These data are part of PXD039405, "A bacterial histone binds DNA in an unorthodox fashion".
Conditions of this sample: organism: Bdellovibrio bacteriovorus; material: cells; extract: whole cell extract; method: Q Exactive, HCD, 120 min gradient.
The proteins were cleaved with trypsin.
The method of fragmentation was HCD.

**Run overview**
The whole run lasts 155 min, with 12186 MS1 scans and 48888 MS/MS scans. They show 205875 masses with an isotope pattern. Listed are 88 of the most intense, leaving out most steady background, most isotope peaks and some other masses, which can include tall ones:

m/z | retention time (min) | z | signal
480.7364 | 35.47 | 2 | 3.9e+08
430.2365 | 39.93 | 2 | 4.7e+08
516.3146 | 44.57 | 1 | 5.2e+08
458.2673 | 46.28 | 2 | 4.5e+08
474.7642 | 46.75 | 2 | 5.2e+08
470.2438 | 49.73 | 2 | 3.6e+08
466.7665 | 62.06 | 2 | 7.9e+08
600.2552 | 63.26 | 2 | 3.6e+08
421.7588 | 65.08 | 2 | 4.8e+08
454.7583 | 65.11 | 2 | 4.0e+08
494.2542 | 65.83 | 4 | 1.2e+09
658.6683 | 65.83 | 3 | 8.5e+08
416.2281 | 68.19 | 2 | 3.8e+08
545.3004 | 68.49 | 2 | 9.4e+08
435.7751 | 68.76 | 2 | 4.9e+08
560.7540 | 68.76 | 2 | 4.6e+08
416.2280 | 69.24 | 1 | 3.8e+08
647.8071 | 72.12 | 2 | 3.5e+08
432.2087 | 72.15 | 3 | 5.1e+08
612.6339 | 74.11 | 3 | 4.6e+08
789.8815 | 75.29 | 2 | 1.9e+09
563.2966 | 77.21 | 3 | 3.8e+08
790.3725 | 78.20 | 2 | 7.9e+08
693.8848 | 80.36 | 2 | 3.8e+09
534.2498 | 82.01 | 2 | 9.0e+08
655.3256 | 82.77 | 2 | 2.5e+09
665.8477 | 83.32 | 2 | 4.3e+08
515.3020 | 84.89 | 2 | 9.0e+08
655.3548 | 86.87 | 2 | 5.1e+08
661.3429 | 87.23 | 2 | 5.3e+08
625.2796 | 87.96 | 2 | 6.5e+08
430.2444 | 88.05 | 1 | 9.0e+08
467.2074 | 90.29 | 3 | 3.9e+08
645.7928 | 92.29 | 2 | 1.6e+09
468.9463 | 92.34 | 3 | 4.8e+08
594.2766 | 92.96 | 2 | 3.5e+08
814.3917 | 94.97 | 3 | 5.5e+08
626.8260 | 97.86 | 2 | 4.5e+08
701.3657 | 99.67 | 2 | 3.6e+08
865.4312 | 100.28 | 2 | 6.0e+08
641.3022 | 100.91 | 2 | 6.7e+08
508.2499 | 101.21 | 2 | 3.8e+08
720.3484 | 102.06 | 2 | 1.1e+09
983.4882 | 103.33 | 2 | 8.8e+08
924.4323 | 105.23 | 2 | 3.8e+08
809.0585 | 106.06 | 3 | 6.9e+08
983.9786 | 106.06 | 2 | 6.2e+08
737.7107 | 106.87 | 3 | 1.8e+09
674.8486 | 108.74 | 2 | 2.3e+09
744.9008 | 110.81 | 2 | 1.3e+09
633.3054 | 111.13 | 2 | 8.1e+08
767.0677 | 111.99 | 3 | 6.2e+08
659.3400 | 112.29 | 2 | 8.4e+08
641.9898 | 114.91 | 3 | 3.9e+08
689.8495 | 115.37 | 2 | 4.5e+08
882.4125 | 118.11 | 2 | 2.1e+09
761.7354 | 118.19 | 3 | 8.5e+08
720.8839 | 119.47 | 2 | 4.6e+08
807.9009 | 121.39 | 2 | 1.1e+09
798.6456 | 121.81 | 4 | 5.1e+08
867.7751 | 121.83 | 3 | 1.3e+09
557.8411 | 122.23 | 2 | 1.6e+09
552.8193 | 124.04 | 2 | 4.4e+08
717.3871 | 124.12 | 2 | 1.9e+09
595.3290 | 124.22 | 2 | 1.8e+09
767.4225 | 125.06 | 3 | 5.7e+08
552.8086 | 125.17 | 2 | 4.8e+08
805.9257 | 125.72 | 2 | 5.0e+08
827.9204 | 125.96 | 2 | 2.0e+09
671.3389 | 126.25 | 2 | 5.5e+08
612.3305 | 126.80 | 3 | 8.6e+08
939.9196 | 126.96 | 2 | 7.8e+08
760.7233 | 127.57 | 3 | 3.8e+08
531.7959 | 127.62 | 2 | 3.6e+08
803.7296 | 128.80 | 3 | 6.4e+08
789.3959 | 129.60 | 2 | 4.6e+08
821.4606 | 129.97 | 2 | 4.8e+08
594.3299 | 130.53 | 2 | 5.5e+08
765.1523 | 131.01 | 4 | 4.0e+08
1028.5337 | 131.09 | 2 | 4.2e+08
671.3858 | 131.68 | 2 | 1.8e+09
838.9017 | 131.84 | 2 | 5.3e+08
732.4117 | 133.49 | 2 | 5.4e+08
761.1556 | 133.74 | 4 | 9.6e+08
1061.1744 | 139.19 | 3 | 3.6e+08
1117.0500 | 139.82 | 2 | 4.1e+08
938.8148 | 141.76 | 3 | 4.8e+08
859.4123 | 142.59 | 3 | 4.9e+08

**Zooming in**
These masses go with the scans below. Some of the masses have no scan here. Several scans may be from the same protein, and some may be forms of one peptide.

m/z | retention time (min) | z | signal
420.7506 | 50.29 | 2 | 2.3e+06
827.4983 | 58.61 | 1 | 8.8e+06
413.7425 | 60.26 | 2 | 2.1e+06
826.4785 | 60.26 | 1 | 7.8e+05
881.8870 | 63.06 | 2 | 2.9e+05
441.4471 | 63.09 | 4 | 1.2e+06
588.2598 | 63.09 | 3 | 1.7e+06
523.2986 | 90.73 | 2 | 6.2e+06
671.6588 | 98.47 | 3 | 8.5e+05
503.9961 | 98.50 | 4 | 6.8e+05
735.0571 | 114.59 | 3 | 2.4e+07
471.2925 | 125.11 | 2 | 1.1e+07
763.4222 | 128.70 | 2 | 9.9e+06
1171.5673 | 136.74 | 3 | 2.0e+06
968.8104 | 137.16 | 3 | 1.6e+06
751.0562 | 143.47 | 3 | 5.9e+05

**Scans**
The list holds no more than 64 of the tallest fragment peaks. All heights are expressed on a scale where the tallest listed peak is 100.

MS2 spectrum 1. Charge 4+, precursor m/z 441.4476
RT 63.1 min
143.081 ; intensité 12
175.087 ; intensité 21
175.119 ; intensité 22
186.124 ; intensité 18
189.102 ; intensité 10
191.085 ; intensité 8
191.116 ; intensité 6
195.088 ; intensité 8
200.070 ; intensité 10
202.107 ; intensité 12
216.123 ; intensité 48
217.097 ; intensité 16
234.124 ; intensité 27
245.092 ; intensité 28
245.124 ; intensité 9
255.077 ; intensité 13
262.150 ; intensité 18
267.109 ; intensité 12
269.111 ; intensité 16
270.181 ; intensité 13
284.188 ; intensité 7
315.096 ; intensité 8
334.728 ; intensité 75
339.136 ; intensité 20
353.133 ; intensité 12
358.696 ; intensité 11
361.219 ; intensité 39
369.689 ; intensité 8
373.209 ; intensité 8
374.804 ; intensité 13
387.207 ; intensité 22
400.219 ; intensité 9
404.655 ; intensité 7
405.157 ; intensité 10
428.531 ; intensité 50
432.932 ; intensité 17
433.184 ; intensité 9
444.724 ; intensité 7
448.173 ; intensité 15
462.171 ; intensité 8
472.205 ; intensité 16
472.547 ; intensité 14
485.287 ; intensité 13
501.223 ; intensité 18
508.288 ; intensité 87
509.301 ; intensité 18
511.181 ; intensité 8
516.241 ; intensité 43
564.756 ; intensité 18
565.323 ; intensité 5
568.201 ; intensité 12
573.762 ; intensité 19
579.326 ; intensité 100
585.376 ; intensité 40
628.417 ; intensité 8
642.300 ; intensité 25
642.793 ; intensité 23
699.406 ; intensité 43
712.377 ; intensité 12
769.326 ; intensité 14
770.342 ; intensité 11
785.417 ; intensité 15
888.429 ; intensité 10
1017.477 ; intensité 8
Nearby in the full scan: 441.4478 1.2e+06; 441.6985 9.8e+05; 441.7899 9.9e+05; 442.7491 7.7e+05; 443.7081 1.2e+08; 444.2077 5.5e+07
Ions assigned:
175.119,y1+
262.150,y2+
361.219,y3+
508.288,y4+
579.326,y5+
358.696,y6++
387.207,y7++
888.429,y8+
444.724,y8++
1017.477,y9+
573.762,y10++
642.300,y11++
428.531,y11+++
472.205,y12+++
501.223,y13+++
245.124,y2-NH3+
564.756,y10-H2O++
245.092,b2-NH3+
234.124,a2+
195.088,int. GH
267.109,int. HE
511.181,int. HEED
Suggested sequence: NFSMHEEDGHAFVSR
Match confidence: confident

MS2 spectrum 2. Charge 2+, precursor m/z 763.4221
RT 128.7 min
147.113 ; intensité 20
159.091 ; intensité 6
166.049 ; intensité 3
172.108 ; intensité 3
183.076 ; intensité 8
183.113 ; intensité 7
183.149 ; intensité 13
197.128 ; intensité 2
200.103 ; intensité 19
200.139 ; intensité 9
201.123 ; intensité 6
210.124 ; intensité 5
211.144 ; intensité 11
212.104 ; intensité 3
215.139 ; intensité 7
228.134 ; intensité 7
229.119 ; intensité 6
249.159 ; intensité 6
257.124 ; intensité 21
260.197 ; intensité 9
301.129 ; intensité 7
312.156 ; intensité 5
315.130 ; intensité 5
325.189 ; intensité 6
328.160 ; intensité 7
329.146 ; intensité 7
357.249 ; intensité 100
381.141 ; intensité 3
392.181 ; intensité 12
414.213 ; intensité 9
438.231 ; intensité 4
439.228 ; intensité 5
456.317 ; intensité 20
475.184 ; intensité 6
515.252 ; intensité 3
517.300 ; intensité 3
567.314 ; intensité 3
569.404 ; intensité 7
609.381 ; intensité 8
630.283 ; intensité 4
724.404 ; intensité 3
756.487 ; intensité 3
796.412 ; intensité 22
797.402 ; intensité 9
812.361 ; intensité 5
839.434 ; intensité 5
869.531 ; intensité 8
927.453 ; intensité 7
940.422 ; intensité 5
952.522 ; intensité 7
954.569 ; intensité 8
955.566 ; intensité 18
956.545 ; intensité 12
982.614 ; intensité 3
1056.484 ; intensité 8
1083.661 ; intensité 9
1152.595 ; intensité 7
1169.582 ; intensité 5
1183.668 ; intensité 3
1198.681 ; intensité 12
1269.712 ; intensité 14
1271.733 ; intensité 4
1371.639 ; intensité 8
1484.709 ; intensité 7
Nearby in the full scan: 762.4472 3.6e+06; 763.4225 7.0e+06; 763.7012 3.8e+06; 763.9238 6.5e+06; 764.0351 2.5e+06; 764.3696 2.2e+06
Ions assigned:
147.113,y1+
260.197,y2+
357.249,y3+
456.317,y4+
569.404,y5+
869.531,y7+
982.614,y8+
1083.661,y9+
1198.681,y10+
1269.712,y11+
257.124,b3+
328.160,b4+
1169.582,b11+
940.422,b9-NH3+
172.108,int. AQ-CO
183.149,int. PL-CO
197.128,int. VP
200.103,int. AQ
200.139,int. LN-CO
211.144,int. PL
215.139,int. TL
228.134,int. LN
301.129,int. NW
315.130,int. QAD
414.213,int. LNW
159.091,imm W
Suggested sequence: GAQADTLNWLVPLK
Match confidence: confident

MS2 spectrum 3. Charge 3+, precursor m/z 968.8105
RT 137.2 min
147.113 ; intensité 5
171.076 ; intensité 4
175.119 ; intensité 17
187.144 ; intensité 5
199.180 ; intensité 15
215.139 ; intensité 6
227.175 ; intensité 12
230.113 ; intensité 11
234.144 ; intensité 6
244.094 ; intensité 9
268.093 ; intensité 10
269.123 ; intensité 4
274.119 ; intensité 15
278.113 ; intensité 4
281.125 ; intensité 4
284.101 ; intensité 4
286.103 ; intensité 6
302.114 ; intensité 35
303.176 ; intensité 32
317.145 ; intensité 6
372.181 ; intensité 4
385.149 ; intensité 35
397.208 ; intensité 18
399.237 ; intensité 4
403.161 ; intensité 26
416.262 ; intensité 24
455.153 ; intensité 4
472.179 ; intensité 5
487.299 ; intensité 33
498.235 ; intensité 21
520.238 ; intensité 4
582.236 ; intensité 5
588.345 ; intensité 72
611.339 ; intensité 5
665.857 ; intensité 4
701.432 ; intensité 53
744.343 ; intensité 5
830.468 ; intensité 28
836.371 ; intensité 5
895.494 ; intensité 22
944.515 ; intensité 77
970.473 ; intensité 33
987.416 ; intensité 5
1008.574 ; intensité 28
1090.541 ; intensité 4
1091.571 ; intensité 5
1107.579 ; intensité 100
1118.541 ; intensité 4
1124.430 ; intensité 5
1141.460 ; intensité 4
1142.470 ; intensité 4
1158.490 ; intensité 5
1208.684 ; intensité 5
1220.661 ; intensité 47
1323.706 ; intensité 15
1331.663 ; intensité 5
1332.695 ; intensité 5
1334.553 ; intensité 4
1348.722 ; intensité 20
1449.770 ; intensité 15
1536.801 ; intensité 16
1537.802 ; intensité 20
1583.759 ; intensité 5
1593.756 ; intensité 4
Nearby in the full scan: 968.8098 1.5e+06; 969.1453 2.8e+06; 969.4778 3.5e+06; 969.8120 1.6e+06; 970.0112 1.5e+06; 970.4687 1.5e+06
Ions assigned:
175.119,y1+
303.176,y2+
416.262,y3+
487.299,y4+
588.345,y5+
701.432,y6+
830.468,y7+
944.515,y8+
1107.579,y9+
1220.661,y10+
1348.722,y11+
1449.770,y12+
1536.801,y13+
302.114,b2+
403.161,b3+
987.416,b8+
1158.490,b10+
399.237,y3-NH3+
1090.541,y9-NH3+
665.857,y11-H2O++
284.101,b2-H2O+
385.149,b3-H2O+
498.235,b4-H2O+
1141.460,b10-NH3+
274.119,a2+
187.144,int. TI-CO
215.139,int. TI
230.113,int. TQ
244.094,int. NE
269.123,int. NGP
278.113,int. YN
317.145,int. STQ
472.179,int. NNNE
520.238,int. LYNE
1142.470,b10-NH3+ M+1
1537.802,y13+ M+1
Suggested sequence: DWTINNNENGPLSTQLYNEITAIQR
Match confidence: confident

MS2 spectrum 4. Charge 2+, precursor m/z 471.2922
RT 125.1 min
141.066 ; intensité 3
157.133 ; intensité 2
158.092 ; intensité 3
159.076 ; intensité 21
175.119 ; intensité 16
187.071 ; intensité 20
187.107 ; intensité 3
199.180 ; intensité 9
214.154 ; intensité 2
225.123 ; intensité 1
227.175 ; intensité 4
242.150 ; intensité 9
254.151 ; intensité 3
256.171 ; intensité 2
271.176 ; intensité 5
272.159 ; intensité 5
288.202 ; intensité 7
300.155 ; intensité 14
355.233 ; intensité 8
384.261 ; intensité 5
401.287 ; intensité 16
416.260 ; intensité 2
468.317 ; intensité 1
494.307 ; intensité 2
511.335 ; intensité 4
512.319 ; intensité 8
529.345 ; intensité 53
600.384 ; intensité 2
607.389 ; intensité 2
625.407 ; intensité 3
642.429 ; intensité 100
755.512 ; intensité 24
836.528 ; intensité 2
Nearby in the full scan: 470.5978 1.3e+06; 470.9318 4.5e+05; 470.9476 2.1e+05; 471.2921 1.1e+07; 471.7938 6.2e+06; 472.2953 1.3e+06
Ions assigned:
175.119,y1+
288.202,y2+
401.287,y3+
529.345,y4+
642.429,y5+
755.512,y6+
187.071,b2+
300.155,b3+
158.092,y1-NH3+
271.176,y2-NH3+
384.261,y3-NH3+
511.335,y4-H2O+
512.319,y4-NH3+
625.407,y5-NH3+
159.076,a2+
272.159,a3+
199.180,int. IL-CO
214.154,int. LQ-CO
227.175,int. IL
242.150,int. LQ
355.233,int. ILQ
468.317,int. ILQL
Suggested sequence: DAILQLLR
Match confidence: confident

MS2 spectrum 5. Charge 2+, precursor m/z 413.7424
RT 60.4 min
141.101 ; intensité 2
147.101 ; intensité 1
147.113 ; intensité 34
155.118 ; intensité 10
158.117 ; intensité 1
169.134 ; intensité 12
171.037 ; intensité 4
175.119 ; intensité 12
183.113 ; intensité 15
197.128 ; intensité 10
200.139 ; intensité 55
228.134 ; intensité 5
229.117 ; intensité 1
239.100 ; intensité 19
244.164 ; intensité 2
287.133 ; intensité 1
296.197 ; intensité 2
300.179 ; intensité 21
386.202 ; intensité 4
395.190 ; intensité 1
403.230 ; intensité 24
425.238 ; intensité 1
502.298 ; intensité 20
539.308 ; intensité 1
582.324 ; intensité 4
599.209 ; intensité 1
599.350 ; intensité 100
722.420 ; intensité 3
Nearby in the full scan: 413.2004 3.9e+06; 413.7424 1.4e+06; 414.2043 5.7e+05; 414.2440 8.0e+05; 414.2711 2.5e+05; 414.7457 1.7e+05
Ions assigned:
175.119,y1+
403.230,y3+
502.298,y4+
599.350,y5+
300.179,y5++
228.134,b2+
287.133,y2-NH3+
386.202,y3-NH3+
582.324,y5-NH3+
200.139,a2+
169.134,int. PV-CO
197.128,int. PV
229.117,int. VE
296.197,int. PVV
425.238,int. PVVE
Suggested sequence: NLPVVER
Match confidence: confident

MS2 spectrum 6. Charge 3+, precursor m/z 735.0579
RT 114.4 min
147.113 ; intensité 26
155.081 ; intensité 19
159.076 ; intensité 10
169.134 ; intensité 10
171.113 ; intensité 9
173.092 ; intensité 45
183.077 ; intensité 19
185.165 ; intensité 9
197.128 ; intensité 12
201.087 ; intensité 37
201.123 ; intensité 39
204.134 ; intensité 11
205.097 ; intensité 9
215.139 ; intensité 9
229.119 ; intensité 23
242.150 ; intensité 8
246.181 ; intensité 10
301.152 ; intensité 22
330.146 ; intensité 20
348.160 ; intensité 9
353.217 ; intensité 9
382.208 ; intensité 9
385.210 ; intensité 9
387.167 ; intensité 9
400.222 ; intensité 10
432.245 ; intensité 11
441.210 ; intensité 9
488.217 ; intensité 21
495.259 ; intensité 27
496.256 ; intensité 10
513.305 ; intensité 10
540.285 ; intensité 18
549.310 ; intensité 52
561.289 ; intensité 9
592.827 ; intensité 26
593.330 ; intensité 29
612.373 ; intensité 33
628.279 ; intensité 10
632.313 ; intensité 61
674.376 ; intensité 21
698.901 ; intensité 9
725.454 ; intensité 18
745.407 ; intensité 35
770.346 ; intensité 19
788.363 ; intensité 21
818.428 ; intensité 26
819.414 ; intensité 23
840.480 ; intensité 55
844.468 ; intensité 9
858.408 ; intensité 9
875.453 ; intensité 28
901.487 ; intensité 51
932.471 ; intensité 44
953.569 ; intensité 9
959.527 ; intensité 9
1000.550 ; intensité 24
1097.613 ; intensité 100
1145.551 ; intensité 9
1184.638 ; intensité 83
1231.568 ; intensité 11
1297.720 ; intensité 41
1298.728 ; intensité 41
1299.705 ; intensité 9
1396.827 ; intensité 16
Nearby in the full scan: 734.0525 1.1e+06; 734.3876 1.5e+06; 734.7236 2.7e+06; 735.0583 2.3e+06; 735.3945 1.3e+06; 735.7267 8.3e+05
Ions assigned:
147.113,y1+
204.134,y2+
495.259,y4+
632.313,y5+
745.407,y6+
844.468,y7+
901.487,y8+
1000.550,y9+
1097.613,y10+
549.310,y10++
1184.638,y11+
592.827,y11++
1297.720,y12+
698.901,y13++
201.087,b2+
348.160,b3+
183.077,b2-H2O+
330.146,b3-H2O+
387.167,b4-H2O+
488.217,b5-H2O+
788.363,b9-H2O+
173.092,a2+
159.076,int. GT
169.134,int. PV-CO
171.113,int. AV
197.128,int. PV
201.123,int. IS
205.097,int. FG
242.150,int. AAV
301.152,int. GTAA
353.217,int. PVGV
593.330,y11++ M+1
1298.728,y12+ M+1
Suggested sequence: EAFGTGTAAVISPVGVLHYQGK as its M+1 isotope
Match confidence: confident

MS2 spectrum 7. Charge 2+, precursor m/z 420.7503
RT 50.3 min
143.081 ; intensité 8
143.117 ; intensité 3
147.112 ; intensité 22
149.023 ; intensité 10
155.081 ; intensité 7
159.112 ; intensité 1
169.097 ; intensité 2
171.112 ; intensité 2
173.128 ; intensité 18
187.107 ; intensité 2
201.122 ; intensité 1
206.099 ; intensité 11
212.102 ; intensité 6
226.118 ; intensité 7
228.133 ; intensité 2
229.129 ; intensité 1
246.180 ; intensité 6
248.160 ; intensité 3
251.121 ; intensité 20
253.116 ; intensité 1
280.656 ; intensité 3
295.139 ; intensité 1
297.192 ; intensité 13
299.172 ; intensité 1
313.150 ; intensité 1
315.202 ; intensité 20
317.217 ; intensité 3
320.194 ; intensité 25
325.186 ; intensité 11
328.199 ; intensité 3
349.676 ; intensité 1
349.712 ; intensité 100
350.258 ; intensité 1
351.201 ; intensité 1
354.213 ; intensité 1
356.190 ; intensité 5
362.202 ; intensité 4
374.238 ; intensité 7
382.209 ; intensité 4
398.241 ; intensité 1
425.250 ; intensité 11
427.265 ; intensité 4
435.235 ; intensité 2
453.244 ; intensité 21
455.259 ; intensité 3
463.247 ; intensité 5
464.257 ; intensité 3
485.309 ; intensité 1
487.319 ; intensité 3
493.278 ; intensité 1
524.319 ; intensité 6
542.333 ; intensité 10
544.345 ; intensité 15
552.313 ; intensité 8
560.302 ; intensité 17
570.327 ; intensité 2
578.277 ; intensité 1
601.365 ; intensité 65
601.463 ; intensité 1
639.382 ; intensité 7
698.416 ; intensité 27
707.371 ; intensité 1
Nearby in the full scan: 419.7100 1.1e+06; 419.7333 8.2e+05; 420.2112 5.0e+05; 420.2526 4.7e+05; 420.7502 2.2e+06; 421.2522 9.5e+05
Ions assigned:
147.112,y1+
246.180,y2+
317.217,y3+
374.238,y4+
487.319,y5+
544.345,y6+
601.365,y7+
698.416,y8+
349.712,y8++
143.081,b2+
143.117,int. GL-CO
155.081,int. PG
169.097,int. AP
171.112,int. GL
212.102,int. PGG
226.118,int. APG
228.133,int. GGL
299.172,int. GLGA
325.186,int. PGGL
382.209,int. PGGLG
453.244,int. PGGLGA
Suggested sequence: AAPGGLGAVK
Match confidence: confident
Likely co-fragmented peptide: MFPTNTK/2 at m/z 419.71, with y2+ 248.160, y3+ 362.202, y4+ 463.247, y5+ 560.302, y6+ 707.371

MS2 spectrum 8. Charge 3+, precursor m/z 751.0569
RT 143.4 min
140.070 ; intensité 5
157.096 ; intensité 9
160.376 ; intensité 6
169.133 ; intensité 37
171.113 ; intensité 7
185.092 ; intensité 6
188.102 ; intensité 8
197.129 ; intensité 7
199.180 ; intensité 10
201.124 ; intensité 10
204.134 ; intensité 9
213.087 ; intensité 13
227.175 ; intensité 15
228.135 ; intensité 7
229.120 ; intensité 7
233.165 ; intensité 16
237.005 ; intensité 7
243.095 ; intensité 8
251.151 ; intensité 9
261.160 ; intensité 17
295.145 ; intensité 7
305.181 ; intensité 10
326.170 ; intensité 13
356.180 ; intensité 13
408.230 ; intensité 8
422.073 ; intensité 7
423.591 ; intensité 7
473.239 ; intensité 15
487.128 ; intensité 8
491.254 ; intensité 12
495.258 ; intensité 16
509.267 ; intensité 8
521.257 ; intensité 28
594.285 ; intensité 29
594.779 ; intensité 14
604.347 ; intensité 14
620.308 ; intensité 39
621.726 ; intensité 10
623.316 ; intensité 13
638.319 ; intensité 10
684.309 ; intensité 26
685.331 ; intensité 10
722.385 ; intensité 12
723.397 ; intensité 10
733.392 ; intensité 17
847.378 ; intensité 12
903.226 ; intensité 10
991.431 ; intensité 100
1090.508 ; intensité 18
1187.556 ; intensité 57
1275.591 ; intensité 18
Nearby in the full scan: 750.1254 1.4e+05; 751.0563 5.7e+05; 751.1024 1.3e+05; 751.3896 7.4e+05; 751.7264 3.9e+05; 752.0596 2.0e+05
Ions assigned:
305.181,y3+
521.257,y5+
684.309,y6+
847.378,y7+
991.431,y9+
1090.508,y10+
1187.556,y11+
594.285,y11++
491.254,b4+
638.319,b5+
685.331,y13-H2O++
213.087,b2-H2O+
326.170,b3-H2O+
473.239,b4-H2O+
620.308,b5-H2O+
733.392,b6-H2O+
157.096,int. VG
169.133,int. PV-CO
185.092,int. SP
197.129,int. PV
199.180,int. IL-CO
201.124,int. LS
227.175,int. IL
233.165,int. LF-CO
261.160,int. LF
295.145,int. FF
408.230,int. LFF
Suggested sequence: ETLFFILLSPVGSYYSEGTK
Match confidence: fairly confident

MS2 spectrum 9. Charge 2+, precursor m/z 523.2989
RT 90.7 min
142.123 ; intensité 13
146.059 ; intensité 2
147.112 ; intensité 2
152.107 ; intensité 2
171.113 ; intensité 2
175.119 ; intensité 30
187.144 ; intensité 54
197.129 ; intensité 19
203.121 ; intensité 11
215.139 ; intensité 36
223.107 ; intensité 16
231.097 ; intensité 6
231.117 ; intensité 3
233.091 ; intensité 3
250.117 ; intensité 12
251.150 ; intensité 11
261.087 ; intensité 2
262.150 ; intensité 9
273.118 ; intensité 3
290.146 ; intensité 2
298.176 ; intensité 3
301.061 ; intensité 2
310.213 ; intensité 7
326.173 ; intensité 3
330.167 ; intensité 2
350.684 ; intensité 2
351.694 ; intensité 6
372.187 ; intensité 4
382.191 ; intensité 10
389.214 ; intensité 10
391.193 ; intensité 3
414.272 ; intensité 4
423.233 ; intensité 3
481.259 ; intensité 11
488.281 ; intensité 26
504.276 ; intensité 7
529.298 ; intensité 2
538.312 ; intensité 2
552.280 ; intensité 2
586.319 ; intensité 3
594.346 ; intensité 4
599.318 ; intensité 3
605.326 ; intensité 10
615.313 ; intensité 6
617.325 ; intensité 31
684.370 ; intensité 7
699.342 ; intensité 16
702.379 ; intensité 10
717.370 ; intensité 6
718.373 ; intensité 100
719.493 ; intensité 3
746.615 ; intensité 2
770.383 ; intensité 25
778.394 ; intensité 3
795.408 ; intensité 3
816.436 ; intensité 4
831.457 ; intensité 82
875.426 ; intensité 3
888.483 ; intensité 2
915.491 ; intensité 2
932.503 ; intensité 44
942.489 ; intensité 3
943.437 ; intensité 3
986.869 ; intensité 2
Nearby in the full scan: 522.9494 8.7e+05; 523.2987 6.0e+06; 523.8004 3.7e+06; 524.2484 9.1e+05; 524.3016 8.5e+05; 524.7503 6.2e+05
Ions assigned:
175.119,y1+
290.146,y2+
389.214,y3+
488.281,y4+
617.325,y5+
718.373,y6+
831.457,y7+
932.503,y8+
215.139,b2+
273.118,y2-NH3+
372.187,y3-NH3+
599.318,y5-H2O+
350.684,y6-H2O++
197.129,b2-H2O+
310.213,b3-H2O+
187.144,a2+
231.097,int. TE
330.167,int. TEV
Suggested sequence: ITITEVVDR
Match confidence: confident
Likely co-fragmented peptide: IHMVIVGDPTIESR/3 at m/z 522.95, with b2+ 251.150, y2+ 262.150, b3+ 382.191, y3+ 391.193, b4+ 481.259, y4+ 504.276, b5+ 594.346, y5+ 605.326, y6+ 702.379

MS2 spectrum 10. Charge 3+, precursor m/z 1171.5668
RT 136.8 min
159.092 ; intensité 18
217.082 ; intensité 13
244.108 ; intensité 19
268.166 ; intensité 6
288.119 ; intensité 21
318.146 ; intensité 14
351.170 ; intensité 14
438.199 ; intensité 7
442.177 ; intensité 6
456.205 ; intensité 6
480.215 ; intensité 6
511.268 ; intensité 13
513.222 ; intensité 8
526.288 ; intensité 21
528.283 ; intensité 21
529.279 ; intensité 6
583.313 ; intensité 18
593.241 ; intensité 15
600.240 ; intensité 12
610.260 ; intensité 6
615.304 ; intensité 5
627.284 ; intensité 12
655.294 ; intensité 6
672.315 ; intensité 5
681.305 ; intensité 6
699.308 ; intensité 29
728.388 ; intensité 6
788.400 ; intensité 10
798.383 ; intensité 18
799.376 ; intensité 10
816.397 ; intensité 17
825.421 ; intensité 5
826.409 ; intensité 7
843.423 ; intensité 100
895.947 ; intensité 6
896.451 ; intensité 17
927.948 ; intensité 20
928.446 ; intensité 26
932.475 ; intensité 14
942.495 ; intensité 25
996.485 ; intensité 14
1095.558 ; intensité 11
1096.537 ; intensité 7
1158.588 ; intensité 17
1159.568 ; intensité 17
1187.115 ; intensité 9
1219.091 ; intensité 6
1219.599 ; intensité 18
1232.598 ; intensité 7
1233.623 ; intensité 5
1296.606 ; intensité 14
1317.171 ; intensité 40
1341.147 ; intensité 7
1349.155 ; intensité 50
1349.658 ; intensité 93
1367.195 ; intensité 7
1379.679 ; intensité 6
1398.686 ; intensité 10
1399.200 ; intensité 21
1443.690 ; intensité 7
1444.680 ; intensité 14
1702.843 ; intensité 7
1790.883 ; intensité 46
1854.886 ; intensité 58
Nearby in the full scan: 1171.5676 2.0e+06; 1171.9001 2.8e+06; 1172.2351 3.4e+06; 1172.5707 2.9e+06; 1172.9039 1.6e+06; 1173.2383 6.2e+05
Ions assigned:
351.170,y3+
480.215,y4+
627.284,y5+
996.485,y9+
1296.606,y11+
1443.690,y12+
1854.886,y17+
927.948,y17++
1219.091,y23++
1349.155,y25++
1398.686,y26++
244.108,b2+
816.397,b8+
610.260,y5-NH3+
1379.679,y12-CH4SO+
1790.883,y17-CH4SO+
895.947,y17-CH4SO++
442.177,b4-H2O+
600.240,b6-H2O+
699.308,b7-H2O+
798.383,b8-H2O+
788.400,a8+
268.166,int. GPL
288.119,int. SEA
318.146,int. PYG
526.288,int. PLSLD
528.283,int. PYGPL
159.092,imm W
928.446,y17++ M+1
1349.658,y25++ M+1
1399.200,y26++ M+1
Suggested sequence: GWSEASVVPYGPLSLDPGASVFHYGQALFEGM(+15.99)K
Match confidence: fairly confident

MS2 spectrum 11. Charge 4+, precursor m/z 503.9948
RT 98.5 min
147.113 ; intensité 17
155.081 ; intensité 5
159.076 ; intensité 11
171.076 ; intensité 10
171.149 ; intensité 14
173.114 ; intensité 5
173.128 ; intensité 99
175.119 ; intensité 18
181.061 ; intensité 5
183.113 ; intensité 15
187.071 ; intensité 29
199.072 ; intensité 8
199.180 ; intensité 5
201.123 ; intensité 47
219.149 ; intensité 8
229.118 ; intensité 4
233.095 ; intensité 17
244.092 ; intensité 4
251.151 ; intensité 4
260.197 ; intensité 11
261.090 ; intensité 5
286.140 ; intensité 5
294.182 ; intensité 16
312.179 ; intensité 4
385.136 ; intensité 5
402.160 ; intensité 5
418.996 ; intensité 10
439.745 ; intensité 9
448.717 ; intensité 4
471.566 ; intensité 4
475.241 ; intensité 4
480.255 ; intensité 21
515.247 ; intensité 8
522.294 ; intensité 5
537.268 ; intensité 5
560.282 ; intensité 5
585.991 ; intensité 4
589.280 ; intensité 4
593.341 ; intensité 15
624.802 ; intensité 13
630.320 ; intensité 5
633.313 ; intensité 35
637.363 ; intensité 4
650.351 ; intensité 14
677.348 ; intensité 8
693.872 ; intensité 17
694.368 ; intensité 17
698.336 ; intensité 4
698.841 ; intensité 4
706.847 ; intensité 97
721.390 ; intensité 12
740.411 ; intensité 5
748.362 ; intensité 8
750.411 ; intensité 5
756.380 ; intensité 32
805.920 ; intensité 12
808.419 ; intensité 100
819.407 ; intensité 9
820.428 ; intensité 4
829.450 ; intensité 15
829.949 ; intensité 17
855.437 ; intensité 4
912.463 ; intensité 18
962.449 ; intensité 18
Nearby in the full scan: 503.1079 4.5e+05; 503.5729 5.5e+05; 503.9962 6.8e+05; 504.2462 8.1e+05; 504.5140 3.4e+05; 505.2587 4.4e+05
Ions assigned:
175.119,y1+
312.179,y2+
475.241,y3+
589.280,y4+
962.449,y7+
633.313,y9++
706.847,y10++
471.566,y10+++
756.380,y11++
805.920,y12++
748.362,b7+
624.802,y9-NH3++
698.336,y10-NH3++
199.072,b2-H2O+
385.136,b4-H2O+
286.140,int. GEV
698.841,y10-NH3++ M+1
Suggested sequence: ESGEVVFFRPEFNYHR
Match confidence: confident

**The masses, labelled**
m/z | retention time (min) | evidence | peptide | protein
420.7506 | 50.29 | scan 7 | AAPGGLGAVK | ilvE
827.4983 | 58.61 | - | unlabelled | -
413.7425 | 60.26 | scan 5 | NLPVVER | ilvE
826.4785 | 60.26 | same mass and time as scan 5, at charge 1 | NLPVVER | ilvE
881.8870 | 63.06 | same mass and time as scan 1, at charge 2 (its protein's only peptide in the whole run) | NFSMHEEDGHAFVSR | fer (rests on one peptide)
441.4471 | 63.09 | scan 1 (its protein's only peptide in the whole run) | NFSMHEEDGHAFVSR | fer (rests on one peptide)
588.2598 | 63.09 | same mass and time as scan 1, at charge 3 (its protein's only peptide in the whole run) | NFSMHEEDGHAFVSR | fer (rests on one peptide)
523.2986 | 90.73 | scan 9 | ITITEVVDR | ilvE
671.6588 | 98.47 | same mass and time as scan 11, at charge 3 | ESGEVVFFRPEFNYHR | ilvE
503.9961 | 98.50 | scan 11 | ESGEVVFFRPEFNYHR | ilvE
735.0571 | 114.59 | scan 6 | EAFGTGTAAVISPVGVLHYQGK as its M+1 isotope | ilvE
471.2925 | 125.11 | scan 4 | DAILQLLR | ilvE
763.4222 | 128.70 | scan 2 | GAQADTLNWLVPLK | ilvE
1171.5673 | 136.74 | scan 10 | GWSEASVVPYGPLSLDPGASVFHYGQALFEGM(+15.99)K | ilvE
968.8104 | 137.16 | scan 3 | DWTINNNENGPLSTQLYNEITAIQR | ilvE
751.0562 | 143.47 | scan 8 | ETLFFILLSPVGSYYSEGTK | ilvE

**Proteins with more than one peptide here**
- Scans 2, 3, 4, 5, 6, 7, 8, 9, 10 and 11: 10 peptides of branched-chain-amino-acid transaminase (ilvE, Q6MNU9). These scans cover residues 41-73, 78-93, 154-173, 186-195, 260-267, 270-276, 278-286 and 294-354 of its 355 residues.